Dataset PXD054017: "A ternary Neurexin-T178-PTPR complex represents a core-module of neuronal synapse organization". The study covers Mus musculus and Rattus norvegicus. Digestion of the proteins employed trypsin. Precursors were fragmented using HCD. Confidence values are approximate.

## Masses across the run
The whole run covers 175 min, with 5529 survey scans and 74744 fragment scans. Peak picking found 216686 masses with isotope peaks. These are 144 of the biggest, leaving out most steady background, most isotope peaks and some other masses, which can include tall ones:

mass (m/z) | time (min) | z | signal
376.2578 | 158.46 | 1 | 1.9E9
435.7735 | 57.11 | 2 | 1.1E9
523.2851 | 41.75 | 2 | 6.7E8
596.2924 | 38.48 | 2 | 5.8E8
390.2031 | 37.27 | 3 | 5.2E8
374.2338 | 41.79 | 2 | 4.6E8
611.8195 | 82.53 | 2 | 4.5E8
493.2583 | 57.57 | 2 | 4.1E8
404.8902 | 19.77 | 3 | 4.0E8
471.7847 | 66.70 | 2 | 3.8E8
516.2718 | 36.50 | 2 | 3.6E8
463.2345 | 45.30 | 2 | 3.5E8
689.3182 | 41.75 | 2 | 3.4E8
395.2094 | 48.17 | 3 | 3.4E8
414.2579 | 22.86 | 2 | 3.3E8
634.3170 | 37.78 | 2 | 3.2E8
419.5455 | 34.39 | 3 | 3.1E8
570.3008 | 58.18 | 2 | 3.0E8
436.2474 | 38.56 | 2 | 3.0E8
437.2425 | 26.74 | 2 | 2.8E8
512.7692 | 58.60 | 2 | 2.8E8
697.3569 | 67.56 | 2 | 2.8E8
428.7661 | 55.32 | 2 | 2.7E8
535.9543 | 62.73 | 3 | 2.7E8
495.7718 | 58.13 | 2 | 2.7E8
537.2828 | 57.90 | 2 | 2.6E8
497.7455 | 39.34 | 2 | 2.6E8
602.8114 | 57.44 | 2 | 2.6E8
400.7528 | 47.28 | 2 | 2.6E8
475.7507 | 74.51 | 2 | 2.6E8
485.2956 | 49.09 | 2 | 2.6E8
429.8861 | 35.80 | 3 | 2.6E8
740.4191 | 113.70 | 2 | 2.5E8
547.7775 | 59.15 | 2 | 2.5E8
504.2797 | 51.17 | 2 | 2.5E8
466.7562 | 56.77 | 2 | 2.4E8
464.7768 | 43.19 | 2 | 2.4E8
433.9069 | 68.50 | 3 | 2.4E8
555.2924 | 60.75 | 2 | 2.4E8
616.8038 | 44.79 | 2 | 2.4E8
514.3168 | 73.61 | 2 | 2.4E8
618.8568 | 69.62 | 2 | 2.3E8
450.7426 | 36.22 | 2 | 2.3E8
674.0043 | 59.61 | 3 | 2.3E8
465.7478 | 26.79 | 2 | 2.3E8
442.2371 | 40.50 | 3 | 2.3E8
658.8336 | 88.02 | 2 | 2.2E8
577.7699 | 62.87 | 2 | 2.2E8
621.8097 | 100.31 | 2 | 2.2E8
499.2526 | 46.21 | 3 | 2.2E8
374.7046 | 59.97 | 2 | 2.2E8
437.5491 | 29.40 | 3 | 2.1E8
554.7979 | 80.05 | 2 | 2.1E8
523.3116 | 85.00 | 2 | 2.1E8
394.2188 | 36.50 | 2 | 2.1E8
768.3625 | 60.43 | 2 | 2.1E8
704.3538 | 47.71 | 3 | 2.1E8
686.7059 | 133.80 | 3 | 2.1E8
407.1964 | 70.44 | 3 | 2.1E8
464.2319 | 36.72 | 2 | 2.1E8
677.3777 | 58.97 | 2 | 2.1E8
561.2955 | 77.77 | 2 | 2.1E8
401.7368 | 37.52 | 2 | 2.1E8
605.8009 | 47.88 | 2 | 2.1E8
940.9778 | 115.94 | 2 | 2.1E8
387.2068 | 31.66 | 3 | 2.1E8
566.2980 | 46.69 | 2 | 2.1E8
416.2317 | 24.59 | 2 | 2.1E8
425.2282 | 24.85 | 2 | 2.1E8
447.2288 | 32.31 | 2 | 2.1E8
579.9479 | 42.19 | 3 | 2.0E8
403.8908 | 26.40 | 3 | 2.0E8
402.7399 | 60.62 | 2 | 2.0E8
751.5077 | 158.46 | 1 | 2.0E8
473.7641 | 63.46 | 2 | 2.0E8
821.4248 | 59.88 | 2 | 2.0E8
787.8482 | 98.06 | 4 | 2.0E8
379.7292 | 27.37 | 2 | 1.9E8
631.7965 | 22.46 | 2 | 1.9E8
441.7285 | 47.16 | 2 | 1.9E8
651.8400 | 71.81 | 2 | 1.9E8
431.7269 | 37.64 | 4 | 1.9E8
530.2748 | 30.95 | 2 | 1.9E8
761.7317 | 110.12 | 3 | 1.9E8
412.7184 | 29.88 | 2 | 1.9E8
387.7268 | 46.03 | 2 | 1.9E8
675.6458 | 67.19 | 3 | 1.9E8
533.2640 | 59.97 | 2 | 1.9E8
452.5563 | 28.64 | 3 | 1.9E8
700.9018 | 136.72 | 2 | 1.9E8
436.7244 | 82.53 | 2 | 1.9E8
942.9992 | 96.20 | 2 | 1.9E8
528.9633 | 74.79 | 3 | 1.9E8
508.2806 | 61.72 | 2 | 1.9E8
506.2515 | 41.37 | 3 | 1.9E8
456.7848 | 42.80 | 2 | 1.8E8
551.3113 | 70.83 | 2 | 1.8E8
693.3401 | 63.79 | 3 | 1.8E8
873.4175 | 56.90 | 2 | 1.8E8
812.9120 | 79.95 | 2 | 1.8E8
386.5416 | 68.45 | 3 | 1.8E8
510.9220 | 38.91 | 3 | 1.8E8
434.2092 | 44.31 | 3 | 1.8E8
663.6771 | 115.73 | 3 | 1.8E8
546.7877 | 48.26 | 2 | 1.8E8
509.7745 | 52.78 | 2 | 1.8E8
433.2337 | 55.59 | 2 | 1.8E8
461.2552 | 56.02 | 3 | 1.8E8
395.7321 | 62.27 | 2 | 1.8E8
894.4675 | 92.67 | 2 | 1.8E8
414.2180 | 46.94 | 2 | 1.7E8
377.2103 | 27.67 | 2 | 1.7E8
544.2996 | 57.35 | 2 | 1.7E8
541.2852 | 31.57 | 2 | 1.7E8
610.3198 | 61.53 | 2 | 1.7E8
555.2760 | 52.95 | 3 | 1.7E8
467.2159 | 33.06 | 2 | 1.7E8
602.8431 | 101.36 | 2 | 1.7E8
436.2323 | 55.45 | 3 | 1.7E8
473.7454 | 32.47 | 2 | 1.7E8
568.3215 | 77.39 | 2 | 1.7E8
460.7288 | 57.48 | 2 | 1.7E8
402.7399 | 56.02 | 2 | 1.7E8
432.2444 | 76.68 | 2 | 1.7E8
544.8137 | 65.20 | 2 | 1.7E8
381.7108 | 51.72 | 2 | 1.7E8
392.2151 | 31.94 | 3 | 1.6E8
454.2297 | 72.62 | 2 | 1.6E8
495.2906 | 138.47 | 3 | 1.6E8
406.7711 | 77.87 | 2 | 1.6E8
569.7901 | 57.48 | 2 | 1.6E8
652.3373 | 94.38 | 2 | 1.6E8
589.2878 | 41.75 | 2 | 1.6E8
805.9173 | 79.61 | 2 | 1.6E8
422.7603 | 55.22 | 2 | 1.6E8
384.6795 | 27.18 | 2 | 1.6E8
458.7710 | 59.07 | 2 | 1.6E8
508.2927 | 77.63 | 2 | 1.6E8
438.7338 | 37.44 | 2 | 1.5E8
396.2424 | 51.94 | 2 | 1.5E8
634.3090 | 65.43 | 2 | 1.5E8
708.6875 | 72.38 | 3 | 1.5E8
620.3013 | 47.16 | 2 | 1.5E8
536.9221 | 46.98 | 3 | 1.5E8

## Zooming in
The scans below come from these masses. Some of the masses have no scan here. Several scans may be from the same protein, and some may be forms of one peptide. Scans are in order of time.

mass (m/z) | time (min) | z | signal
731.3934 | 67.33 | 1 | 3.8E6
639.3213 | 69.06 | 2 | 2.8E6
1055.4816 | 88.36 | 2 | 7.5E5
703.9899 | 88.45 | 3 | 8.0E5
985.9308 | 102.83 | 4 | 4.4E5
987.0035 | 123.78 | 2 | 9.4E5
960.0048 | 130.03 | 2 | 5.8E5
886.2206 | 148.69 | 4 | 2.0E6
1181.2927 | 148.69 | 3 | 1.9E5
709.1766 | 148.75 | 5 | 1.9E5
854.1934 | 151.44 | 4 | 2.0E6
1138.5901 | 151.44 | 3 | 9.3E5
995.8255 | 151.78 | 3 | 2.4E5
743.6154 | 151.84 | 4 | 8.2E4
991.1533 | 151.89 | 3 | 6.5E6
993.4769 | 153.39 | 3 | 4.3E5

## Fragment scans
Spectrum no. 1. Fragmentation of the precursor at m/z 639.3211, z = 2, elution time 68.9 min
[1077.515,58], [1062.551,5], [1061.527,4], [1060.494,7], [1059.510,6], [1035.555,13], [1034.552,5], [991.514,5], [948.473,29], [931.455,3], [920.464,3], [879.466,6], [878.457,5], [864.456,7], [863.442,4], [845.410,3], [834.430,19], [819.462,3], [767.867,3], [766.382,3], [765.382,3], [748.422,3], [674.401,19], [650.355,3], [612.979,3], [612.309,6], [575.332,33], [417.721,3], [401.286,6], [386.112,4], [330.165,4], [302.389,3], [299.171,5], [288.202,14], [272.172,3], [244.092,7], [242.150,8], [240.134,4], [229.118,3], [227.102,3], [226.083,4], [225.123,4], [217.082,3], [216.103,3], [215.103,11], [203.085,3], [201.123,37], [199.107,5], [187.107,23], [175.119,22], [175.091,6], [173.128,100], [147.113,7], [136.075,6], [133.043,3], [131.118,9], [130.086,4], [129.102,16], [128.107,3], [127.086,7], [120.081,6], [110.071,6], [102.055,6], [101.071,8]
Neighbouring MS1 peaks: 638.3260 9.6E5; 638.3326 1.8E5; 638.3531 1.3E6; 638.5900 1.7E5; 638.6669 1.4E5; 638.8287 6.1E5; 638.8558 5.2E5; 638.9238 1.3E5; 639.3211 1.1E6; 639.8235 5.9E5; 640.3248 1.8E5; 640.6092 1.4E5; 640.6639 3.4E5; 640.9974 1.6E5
ID: TVENC(cam)VC(pam)ILR - good
Source protein: Catenin delta-2 (Ctnnd2, O35927)
Fragment assignments: 175.119 = y1, 288.202 = y2, 401.286 = y3, 575.332 = y4, 674.401 = y5, 834.430 = y6, 417.721 = y6^2, 948.473 = y7, 1077.515 = y8, 201.123 = b2, 330.165 = b3, 931.455 = y7-17, 1059.510 = y8-18, 1060.494 = y8-17, 173.128 = a2, 226.083 = int(EN-18), 229.118 = int(VE), 244.092 = int(EN), 102.055 = imm(E), 133.043 = imm(C(cam))

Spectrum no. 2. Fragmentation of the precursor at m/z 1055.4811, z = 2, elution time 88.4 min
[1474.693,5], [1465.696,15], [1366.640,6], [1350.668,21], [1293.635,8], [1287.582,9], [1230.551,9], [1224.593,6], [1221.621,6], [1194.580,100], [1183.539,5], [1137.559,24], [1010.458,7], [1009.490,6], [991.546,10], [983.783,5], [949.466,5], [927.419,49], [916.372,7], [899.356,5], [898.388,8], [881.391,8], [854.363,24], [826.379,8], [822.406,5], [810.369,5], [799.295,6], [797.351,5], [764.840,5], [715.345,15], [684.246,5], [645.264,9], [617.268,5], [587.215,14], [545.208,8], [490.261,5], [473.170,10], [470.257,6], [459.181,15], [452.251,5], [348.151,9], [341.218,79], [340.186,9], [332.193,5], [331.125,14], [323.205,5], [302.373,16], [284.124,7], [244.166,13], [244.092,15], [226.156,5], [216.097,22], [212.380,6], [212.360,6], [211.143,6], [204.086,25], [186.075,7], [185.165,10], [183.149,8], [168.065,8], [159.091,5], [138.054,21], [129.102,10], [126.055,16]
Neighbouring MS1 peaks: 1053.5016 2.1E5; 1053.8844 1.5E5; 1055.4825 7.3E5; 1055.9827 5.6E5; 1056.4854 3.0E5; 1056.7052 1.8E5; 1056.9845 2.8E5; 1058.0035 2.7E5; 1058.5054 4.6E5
ID: SQDQWDGVGPLPDC(pam)AEPPK - fair
Source protein: Catenin delta-2 (Ctnnd2, O35927), if the peptide is right
Fragment assignments: 244.166 = y2, 341.218 = y3, 470.257 = y4, 715.345 = y6, 927.419 = y8, 1137.559 = y10, 1194.580 = y11, 1293.635 = y12, 1350.668 = y13, 1465.696 = y14, 826.379 = y15^2, 216.097 = b2, 331.125 = b3, 459.181 = b4, 645.264 = b5, 916.372 = b8, 1183.539 = b11, 129.102 = y1-18, 226.156 = y2-18, 323.205 = y3-18, 452.251 = y4-18, 799.295 = b7-18, 899.356 = b8-17, 617.268 = a5, 183.149 = int(PL-28), 211.143 = int(PL), 244.092 = int(QD), 587.215 = int(PDC(pam)AE), 159.091 = imm(W)

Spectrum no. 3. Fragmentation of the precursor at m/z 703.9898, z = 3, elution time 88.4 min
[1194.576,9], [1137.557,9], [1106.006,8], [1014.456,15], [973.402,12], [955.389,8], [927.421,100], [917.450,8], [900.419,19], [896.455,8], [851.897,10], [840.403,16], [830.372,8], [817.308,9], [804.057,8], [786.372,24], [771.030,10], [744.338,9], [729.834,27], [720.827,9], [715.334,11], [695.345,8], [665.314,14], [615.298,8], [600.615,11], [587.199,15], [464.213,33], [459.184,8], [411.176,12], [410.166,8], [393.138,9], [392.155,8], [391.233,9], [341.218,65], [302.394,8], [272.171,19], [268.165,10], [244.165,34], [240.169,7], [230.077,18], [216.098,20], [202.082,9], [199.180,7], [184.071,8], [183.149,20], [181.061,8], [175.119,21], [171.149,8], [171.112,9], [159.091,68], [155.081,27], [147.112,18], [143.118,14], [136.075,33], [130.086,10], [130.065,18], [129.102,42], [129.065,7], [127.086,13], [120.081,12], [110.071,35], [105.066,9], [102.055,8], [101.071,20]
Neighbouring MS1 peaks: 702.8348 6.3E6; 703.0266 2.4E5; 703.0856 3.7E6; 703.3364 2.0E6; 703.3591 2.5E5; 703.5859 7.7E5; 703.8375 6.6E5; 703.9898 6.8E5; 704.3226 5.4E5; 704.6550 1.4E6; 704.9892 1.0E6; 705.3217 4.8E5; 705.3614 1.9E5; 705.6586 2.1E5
ID: SQDQWDGVGPLPDC(pam)AEPPK - fair
Source protein: Catenin delta-2 (Ctnnd2, O35927), if the peptide is right
Fragment assignments: 147.112 = y1, 244.165 = y2, 341.218 = y3, 171.112 = y3^2, 715.334 = y6, 830.372 = y7, 927.421 = y8, 464.213 = y8^2, 1137.557 = y10, 1194.576 = y11, 216.098 = b2, 459.184 = b4, 817.308 = b7, 973.402 = b9, 129.102 = y1-18, 130.086 = y1-17, 955.389 = b9-18, 268.165 = int(GPL), 101.071 = imm(Q), 102.055 = imm(E), 159.091 = imm(W)

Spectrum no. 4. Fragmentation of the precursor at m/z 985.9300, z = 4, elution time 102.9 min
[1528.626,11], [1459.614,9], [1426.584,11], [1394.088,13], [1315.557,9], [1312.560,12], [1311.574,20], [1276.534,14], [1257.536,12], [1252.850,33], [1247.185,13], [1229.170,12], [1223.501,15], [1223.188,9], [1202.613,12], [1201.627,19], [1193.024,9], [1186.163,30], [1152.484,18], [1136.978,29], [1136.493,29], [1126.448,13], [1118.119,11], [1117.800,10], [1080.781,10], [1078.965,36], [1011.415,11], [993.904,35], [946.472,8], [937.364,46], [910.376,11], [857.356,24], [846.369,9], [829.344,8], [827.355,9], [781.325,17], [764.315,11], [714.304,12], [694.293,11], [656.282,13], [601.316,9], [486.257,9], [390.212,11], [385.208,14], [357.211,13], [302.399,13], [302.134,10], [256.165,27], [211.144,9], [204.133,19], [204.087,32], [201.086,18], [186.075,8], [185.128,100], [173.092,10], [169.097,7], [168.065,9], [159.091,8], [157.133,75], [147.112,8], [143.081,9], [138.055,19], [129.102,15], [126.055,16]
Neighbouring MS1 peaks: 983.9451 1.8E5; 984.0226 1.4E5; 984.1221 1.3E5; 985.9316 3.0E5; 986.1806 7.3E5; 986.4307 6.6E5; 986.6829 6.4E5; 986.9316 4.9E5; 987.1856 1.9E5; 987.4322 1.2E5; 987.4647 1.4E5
ID: LAAETSQGQHMGTDELDGLLC(cam)GETN(deam)GKDTESSGC(cam)WGK - firm
Source protein: Catenin delta-2 (Ctnnd2, O35927)
Fragment assignments: 147.112 = y1, 204.133 = y2, 390.212 = y3, 694.293 = y6, 781.325 = y7, 910.376 = y8, 1011.415 = y9, 1126.448 = y10, 1311.574 = y12, 656.282 = y12^2, 1426.584 = y13, 764.315 = y14^2, 857.356 = y16^2, 937.364 = y17^2, 993.904 = y18^2, 1078.965 = y20^2, 1136.493 = y21^2, 1193.024 = y22^2, 1257.536 = y23^2, 1394.088 = y26^2, 1459.614 = y27^2, 1080.781 = y30^3, 1152.484 = y32^3, 1186.163 = y33^3, 1229.170 = y34^3, 1252.850 = y35^3, 1276.534 = y36^3, 185.128 = b2, 256.165 = b3, 385.208 = b4, 486.257 = b5, 714.304 = b14^2, 1315.557 = b25^2, 129.102 = y1-18, 157.133 = a2, 357.211 = a4, 143.081 = int(AA), 173.092 = int(AE-28), 201.086 = int(AE), 302.134 = int(AET), 159.091 = imm(W), 1136.978 = y21^2 13C, 1312.560 = y12 13C

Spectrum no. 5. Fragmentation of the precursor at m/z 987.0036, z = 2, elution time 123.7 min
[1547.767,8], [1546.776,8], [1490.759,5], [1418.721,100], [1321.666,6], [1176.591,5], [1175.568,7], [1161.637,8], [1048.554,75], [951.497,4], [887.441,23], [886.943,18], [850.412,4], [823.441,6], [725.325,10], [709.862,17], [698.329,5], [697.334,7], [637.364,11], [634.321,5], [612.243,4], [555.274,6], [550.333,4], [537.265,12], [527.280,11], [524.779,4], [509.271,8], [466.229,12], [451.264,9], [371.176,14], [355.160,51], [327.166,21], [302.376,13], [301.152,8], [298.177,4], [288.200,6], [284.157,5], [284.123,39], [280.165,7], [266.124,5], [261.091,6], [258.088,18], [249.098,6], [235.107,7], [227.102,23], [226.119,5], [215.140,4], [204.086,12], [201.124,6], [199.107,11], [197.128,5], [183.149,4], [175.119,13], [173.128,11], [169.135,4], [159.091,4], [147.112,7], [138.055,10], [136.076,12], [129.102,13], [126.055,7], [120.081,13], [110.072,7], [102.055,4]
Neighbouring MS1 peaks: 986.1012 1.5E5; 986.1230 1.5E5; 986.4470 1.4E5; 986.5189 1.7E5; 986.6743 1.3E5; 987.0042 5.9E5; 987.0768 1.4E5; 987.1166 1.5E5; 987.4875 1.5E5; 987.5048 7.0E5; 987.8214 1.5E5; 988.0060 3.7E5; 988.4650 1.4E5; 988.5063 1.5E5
ID: SLPEGAPC(cam)LPQWSVYIR - firm
Source protein: Catenin delta-2 (Ctnnd2, O35927)
Fragment assignments: 175.119 = y1, 288.200 = y2, 451.264 = y3, 550.333 = y4, 637.364 = y5, 823.441 = y6, 951.497 = y7, 1048.554 = y8, 524.779 = y8^2, 1161.637 = y9, 1321.666 = y10, 1418.721 = y11, 709.862 = y11^2, 1546.776 = y13, 886.943 = y15^2, 201.124 = b2, 298.177 = b3, 555.274 = b6, 280.165 = b3-18, 466.229 = b5-18, 537.265 = b6-18, 634.321 = b7-18, 173.128 = a2, 527.280 = a6, 199.107 = int(PE-28), 226.119 = int(PQ), 227.102 = int(PE), 258.088 = int(PC(cam)), 284.123 = int(PEG), 355.160 = int(PEGA), 371.176 = int(PC(cam)L), 612.243 = int(PEGAPC(cam)), 102.055 = imm(E), 136.076 = imm(Y), 159.091 = imm(W), 887.441 = y15^2 13C, 1547.767 = y13 13C

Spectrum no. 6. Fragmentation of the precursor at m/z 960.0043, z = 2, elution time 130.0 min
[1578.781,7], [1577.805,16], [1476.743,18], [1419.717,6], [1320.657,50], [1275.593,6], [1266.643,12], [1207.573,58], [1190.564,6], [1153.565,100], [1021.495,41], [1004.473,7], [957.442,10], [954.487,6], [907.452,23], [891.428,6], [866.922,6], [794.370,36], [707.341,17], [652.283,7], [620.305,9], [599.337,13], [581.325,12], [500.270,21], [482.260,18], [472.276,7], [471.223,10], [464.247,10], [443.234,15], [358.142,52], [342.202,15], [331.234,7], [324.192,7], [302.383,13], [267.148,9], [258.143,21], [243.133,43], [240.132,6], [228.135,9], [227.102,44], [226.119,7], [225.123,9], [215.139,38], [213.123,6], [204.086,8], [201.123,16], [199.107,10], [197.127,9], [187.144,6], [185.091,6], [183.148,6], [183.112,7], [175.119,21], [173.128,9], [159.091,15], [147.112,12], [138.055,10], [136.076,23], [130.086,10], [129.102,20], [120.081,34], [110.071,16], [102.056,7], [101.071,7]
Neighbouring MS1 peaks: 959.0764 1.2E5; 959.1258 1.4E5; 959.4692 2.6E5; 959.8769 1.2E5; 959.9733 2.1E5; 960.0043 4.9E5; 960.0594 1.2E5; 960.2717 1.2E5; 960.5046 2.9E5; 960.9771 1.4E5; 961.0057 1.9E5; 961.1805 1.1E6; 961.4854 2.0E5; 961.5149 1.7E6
ID: ELVTGVLWNLSSC(pam)DALK - fair
Source protein: Catenin delta-2 (Ctnnd2, O35927), if the peptide is right
Fragment assignments: 147.112 = y1, 331.234 = y3, 620.305 = y5, 707.341 = y6, 794.370 = y7, 907.452 = y8, 1021.495 = y9, 1207.573 = y10, 1320.657 = y11, 1419.717 = y12, 1476.743 = y13, 1577.805 = y14, 243.133 = b2, 342.202 = b3, 500.270 = b5, 599.337 = b6, 129.102 = y1-18, 130.086 = y1-17, 1004.473 = y9-17, 225.123 = b2-18, 324.192 = b3-18, 482.260 = b5-18, 581.325 = b6-18, 102.056 = a1, 215.139 = a2, 472.276 = a5, 173.128 = int(VT-28), 183.112 = int(VT-18), 201.123 = int(VT), 228.135 = int(NL), 240.132 = int(VTG-18), 258.143 = int(VTG), 159.091 = imm(W)

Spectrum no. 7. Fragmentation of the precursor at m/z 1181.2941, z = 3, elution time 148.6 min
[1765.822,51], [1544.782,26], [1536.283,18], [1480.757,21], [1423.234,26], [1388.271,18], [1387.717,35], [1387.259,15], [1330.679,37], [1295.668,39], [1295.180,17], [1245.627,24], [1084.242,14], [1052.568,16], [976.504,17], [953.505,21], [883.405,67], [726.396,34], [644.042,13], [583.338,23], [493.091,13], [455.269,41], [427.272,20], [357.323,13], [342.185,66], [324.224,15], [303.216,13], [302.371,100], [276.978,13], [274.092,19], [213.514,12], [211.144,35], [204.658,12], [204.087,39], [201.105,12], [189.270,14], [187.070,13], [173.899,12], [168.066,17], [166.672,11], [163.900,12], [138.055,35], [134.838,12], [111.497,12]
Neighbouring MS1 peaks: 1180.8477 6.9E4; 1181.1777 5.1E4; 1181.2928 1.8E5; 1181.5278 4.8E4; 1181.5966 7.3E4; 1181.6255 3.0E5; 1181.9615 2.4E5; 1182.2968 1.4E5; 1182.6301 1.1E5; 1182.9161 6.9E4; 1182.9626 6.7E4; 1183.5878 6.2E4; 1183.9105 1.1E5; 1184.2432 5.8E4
ID: MPIIQDALAVLTNAVIIPHSGWENSPLQDDRK - good
Source protein: Catenin delta-2 (Ctnnd2, O35927)
Fragment assignments: 303.216 = y2, 1765.822 = y15, 883.405 = y15^2, 1245.627 = y22^2, 1295.180 = y23^2, 1330.679 = y24^2, 1387.259 = y25^2, 342.185 = b3, 455.269 = b4, 583.338 = b5, 953.505 = b9, 1052.568 = b10, 201.105 = a2, 427.272 = a4, 324.224 = int(PII), 1295.668 = y23^2 13C

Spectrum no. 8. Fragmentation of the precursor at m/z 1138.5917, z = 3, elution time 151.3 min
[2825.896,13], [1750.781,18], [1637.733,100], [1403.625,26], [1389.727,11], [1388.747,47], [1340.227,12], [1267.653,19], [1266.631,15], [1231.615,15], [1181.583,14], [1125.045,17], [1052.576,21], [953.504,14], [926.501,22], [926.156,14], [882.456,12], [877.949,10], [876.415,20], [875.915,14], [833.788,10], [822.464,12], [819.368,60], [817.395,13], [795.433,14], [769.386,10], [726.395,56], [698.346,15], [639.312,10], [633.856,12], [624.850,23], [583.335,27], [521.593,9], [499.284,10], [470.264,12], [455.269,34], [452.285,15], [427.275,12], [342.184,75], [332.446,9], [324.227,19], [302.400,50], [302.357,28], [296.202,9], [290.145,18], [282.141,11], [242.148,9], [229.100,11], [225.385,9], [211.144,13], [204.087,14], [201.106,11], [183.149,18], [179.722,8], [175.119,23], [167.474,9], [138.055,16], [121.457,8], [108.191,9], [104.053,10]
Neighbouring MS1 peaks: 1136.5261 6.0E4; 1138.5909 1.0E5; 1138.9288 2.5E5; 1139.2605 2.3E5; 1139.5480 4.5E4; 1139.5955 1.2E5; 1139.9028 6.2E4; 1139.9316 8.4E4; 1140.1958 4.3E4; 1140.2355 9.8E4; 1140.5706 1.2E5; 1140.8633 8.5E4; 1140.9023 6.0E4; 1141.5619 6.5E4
Compared with scan 7, this peptide measures about 128.11 Da lighter. Recurring here: scan 7's b3, b4, b5, b9 and b10. Moved by the same mass, divided by the ion's charge: scan 7's y15 to 1637.733 (y14 here), y15^2 to 819.368 (y14^2 here), y22^2 to 1181.583 (y21^2 here), y24^2 to 1266.631 (y23^2 here).
ID: MPIIQDALAVLTNAVIIPHSGWENSPLQDDR - firm
Source protein: Catenin delta-2 (Ctnnd2, O35927)
Fragment assignments: 175.119 = y1, 290.145 = y2, 1403.625 = y12, 1637.733 = y14, 819.368 = y14^2, 1750.781 = y15, 875.915 = y15^2, 1125.045 = y20^2, 1181.583 = y21^2, 1266.631 = y23^2, 229.100 = b2, 342.184 = b3, 455.269 = b4, 583.335 = b5, 698.346 = b6, 769.386 = b7, 882.456 = b8, 953.504 = b9, 1052.576 = b10, 201.106 = a2, 427.275 = a4, 183.149 = int(PI-28), 211.144 = int(PI), 242.148 = int(IQ), 324.227 = int(PII), 452.285 = int(PIIQ), 470.264 = int(IIQD), 104.053 = imm(M), 876.415 = y15^2 13C

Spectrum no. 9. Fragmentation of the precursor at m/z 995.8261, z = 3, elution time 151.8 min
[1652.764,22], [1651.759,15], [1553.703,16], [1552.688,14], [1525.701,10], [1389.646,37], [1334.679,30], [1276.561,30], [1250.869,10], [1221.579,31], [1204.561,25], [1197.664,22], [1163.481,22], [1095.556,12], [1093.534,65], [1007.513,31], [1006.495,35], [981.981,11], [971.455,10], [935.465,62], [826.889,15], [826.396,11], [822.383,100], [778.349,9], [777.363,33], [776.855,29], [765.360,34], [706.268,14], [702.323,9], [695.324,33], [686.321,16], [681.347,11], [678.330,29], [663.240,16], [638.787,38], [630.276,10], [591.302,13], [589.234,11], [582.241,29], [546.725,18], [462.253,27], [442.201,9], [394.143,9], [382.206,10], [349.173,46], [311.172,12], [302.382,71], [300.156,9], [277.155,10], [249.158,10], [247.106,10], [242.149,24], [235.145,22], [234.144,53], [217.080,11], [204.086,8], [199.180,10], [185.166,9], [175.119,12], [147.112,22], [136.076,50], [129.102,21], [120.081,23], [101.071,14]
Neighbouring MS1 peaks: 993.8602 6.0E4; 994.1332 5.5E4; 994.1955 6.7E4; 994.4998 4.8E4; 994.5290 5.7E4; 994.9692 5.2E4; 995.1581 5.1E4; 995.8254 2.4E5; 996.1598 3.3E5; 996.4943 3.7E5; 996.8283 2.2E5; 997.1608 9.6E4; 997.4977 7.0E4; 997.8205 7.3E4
ID: MREC(cam)D(me)GLTDALLYVIQSALGSSEIDSK - speculative; MRE(me)C(cam)DGLTDALLYVIQSALGSSEIDSK - speculative; MR(me)EC(cam)DGLTDALLYVIQSALGSSEIDSK - speculative
The site of the modification is ambiguous.
Source protein: Catenin delta-2 (Ctnnd2, O35927)
Fragment assignments for the leading candidate: 147.112 = y1, 234.144 = y2, 349.173 = y3, 462.253 = y4, 591.302 = y5, 678.330 = y6, 765.360 = y7, 822.383 = y8, 935.465 = y9, 1006.495 = y10, 1093.534 = y11, 1221.579 = y12, 1334.679 = y13, 706.268 = b5, 546.725 = b9^2, 1163.481 = b10, 582.241 = b10^2, 1276.561 = b11, 638.787 = b11^2, 1389.646 = b12, 695.324 = b12^2, 1552.688 = b13, 776.855 = b13^2, 1651.759 = b14, 826.396 = b14^2, 129.102 = y1-18, 1204.561 = y12-17, 630.276 = b11-17^2, 686.321 = b12-18^2, 981.981 = b17-17^2, 217.080 = int(TD), 242.149 = int(IQ), 249.158 = int(LY-28), 277.155 = int(LY), 300.156 = int(D(me)GL), 101.071 = imm(Q), 136.076 = imm(Y), 777.363 = b13^2 13C, 826.889 = b14^2 13C, 1007.513 = y10 13C, 1553.703 = b13 13C, 1652.764 = b14 13C

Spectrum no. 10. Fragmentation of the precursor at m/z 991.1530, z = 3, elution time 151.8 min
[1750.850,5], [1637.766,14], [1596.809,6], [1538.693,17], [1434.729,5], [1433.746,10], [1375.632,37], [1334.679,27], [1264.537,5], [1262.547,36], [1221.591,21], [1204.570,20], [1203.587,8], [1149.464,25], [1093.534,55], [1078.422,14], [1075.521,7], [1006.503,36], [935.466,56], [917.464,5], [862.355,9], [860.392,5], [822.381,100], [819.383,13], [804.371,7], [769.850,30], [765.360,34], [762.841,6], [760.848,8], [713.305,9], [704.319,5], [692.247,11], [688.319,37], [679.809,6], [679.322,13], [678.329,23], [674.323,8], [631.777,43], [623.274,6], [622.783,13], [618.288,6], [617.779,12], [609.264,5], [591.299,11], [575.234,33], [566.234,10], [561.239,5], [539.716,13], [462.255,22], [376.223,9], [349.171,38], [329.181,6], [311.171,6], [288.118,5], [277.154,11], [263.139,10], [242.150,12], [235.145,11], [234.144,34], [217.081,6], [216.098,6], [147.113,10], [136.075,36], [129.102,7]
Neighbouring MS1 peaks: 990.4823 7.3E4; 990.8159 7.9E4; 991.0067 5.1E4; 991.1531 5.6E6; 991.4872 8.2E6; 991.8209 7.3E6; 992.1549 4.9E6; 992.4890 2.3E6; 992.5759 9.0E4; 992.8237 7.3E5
ID: MREC(cam)DGLTDALLYVIQSALGSSEIDSK - firm
Source protein: Catenin delta-2 (Ctnnd2, O35927)
Fragment assignments: 147.113 = y1, 234.144 = y2, 349.171 = y3, 462.255 = y4, 591.299 = y5, 678.329 = y6, 765.360 = y7, 822.381 = y8, 935.466 = y9, 1006.503 = y10, 1093.534 = y11, 1221.591 = y12, 1334.679 = y13, 1433.746 = y14, 1596.809 = y15, 692.247 = b5, 862.355 = b7, 1078.422 = b9, 539.716 = b9^2, 1149.464 = b10, 575.234 = b10^2, 1262.547 = b11, 631.777 = b11^2, 1375.632 = b12, 688.319 = b12^2, 1538.693 = b13, 769.850 = b13^2, 1637.766 = b14, 819.383 = b14^2, 1750.850 = b15, 129.102 = y1-18, 804.371 = y8-18, 917.464 = y9-18, 1203.587 = y12-18, 1204.570 = y12-17, 566.234 = b10-18^2, 679.809 = b12-17^2, 760.848 = b13-18^2, 216.098 = int(QS), 217.081 = int(TD), 235.145 = int(YV-28), 242.150 = int(IQ), 263.139 = int(YV), 277.154 = int(LY), 288.118 = int(TDA), 311.171 = int(IQS-18), 329.181 = int(IQS), 376.223 = int(LYV), 136.075 = imm(Y), 679.322 = y6 13C, 1434.729 = y14 13C

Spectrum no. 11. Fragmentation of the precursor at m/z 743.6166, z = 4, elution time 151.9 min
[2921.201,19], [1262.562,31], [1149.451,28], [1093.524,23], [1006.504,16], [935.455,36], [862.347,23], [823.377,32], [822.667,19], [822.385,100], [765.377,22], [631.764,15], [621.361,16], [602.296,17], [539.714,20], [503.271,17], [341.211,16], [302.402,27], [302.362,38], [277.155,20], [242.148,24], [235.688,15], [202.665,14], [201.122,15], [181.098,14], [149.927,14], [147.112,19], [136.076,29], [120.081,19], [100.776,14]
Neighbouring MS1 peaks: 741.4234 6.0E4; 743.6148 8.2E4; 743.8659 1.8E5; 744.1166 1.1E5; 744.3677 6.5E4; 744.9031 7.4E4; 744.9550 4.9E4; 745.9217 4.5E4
The same neutral mass as scan 10, in a different charge state and at about the same time. Shared peaks include scan 10's b11, b11^2, y1, y7, y8, y9, y10 and y11.
ID: MREC(cam)DGLTDALLYVIQSALGSSEIDSK - good
Source protein: Catenin delta-2 (Ctnnd2, O35927)
Fragment assignments: 147.112 = y1, 765.377 = y7, 822.385 = y8, 935.455 = y9, 1006.504 = y10, 1093.524 = y11, 862.347 = b7, 539.714 = b9^2, 1149.451 = b10, 1262.562 = b11, 631.764 = b11^2, 602.296 = y12-18^2, 242.148 = int(IQ), 277.155 = int(LY), 341.211 = int(VIQ), 136.076 = imm(Y), 823.377 = y8 13C

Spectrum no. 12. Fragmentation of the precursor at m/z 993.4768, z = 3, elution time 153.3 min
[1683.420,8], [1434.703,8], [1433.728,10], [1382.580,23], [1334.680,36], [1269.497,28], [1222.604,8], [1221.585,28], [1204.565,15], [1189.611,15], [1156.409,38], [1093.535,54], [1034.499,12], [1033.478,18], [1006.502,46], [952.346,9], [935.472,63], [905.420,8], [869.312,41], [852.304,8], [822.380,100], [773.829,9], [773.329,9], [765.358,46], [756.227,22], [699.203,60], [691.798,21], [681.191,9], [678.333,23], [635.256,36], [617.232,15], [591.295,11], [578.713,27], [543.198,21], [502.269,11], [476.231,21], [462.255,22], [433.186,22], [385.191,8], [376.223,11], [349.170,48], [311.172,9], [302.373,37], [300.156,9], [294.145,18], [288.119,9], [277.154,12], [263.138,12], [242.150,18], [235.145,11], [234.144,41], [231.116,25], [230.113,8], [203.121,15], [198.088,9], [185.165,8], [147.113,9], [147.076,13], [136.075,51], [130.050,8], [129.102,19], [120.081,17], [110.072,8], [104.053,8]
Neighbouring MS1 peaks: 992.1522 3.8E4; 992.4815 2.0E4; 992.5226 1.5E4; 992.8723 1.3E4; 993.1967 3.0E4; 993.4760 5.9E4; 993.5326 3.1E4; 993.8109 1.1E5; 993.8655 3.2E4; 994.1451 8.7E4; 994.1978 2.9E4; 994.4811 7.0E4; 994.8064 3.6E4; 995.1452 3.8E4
Compared with scan 11, the neutral mass is about 6.97 Da heavier. Recurring here: scan 11's y1, y8, y9, y10 and y11. Moved by the same mass, divided by the ion's charge: that scan's b7 to 869.312, b9^2 to 543.198, b10 to 1156.409, b11^2 to 635.256.
ID: M(ox)REC(triox)DGLTDALLYVIQSALGSSEIDSK - good
Source protein: Catenin delta-2 (Ctnnd2, O35927)
Fragment assignments: 147.113 = y1, 234.144 = y2, 349.170 = y3, 462.255 = y4, 591.295 = y5, 678.333 = y6, 765.358 = y7, 822.380 = y8, 935.472 = y9, 1006.502 = y10, 1093.535 = y11, 1221.585 = y12, 1334.680 = y13, 1433.728 = y14, 433.186 = b3, 699.203 = b5, 756.227 = b6, 869.312 = b7, 543.198 = b9^2, 1156.409 = b10, 578.713 = b10^2, 1269.497 = b11, 635.256 = b11^2, 1382.580 = b12, 691.798 = b12^2, 773.329 = b13^2, 129.102 = y1-18, 1204.565 = y12-17, 1189.611 = y23-17^2, 681.191 = b5-18, 952.346 = b8-18, 235.145 = int(YV-28), 242.150 = int(IQ), 263.138 = int(YV), 277.154 = int(LY), 288.119 = int(TDA), 300.156 = int(DAL), 376.223 = int(LYV), 104.053 = imm(M), 136.075 = imm(Y), 773.829 = b13^2 13C, 1222.604 = y12 13C

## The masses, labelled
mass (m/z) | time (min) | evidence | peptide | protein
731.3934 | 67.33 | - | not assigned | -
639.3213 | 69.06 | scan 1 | TVENC(cam)VC(pam)ILR | Ctnnd2
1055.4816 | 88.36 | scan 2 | SQDQWDGVGPLPDC(pam)AEPPK (uncertain) | Ctnnd2, if the peptide is right
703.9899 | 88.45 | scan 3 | SQDQWDGVGPLPDC(pam)AEPPK (uncertain) | Ctnnd2, if the peptide is right
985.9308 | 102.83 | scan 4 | LAAETSQGQHMGTDELDGLLC(cam)GETN(deam)GKDTESSGC(cam)WGK | Ctnnd2
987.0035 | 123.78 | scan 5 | SLPEGAPC(cam)LPQWSVYIR | Ctnnd2
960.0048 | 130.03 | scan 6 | ELVTGVLWNLSSC(pam)DALK (uncertain) | Ctnnd2, if the peptide is right
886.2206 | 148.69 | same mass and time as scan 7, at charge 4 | MPIIQDALAVLTNAVIIPHSGWENSPLQDDRK | Ctnnd2
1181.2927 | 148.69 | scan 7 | MPIIQDALAVLTNAVIIPHSGWENSPLQDDRK | Ctnnd2
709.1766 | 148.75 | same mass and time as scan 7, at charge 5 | MPIIQDALAVLTNAVIIPHSGWENSPLQDDRK | Ctnnd2
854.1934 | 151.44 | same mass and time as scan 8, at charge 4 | MPIIQDALAVLTNAVIIPHSGWENSPLQDDR | Ctnnd2
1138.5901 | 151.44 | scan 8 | MPIIQDALAVLTNAVIIPHSGWENSPLQDDR | Ctnnd2
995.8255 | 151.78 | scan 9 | MREC(cam)D(me)GLTDALLYVIQSALGSSEIDSK (site uncertain) | Ctnnd2
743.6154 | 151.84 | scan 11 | MREC(cam)DGLTDALLYVIQSALGSSEIDSK | Ctnnd2
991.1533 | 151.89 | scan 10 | MREC(cam)DGLTDALLYVIQSALGSSEIDSK | Ctnnd2
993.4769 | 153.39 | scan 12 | M(ox)REC(triox)DGLTDALLYVIQSALGSSEIDSK | Ctnnd2

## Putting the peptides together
- Scans 1, 4, 5, 7, 8, 9, 10, 11 and 12: 6 peptides of Catenin delta-2 (Ctnnd2, O35927). These scans cover residues 669-700, 730-766, 772-808 and 891-907 of its 1247 residues. Scans 2, 3 and 6 may belong here too.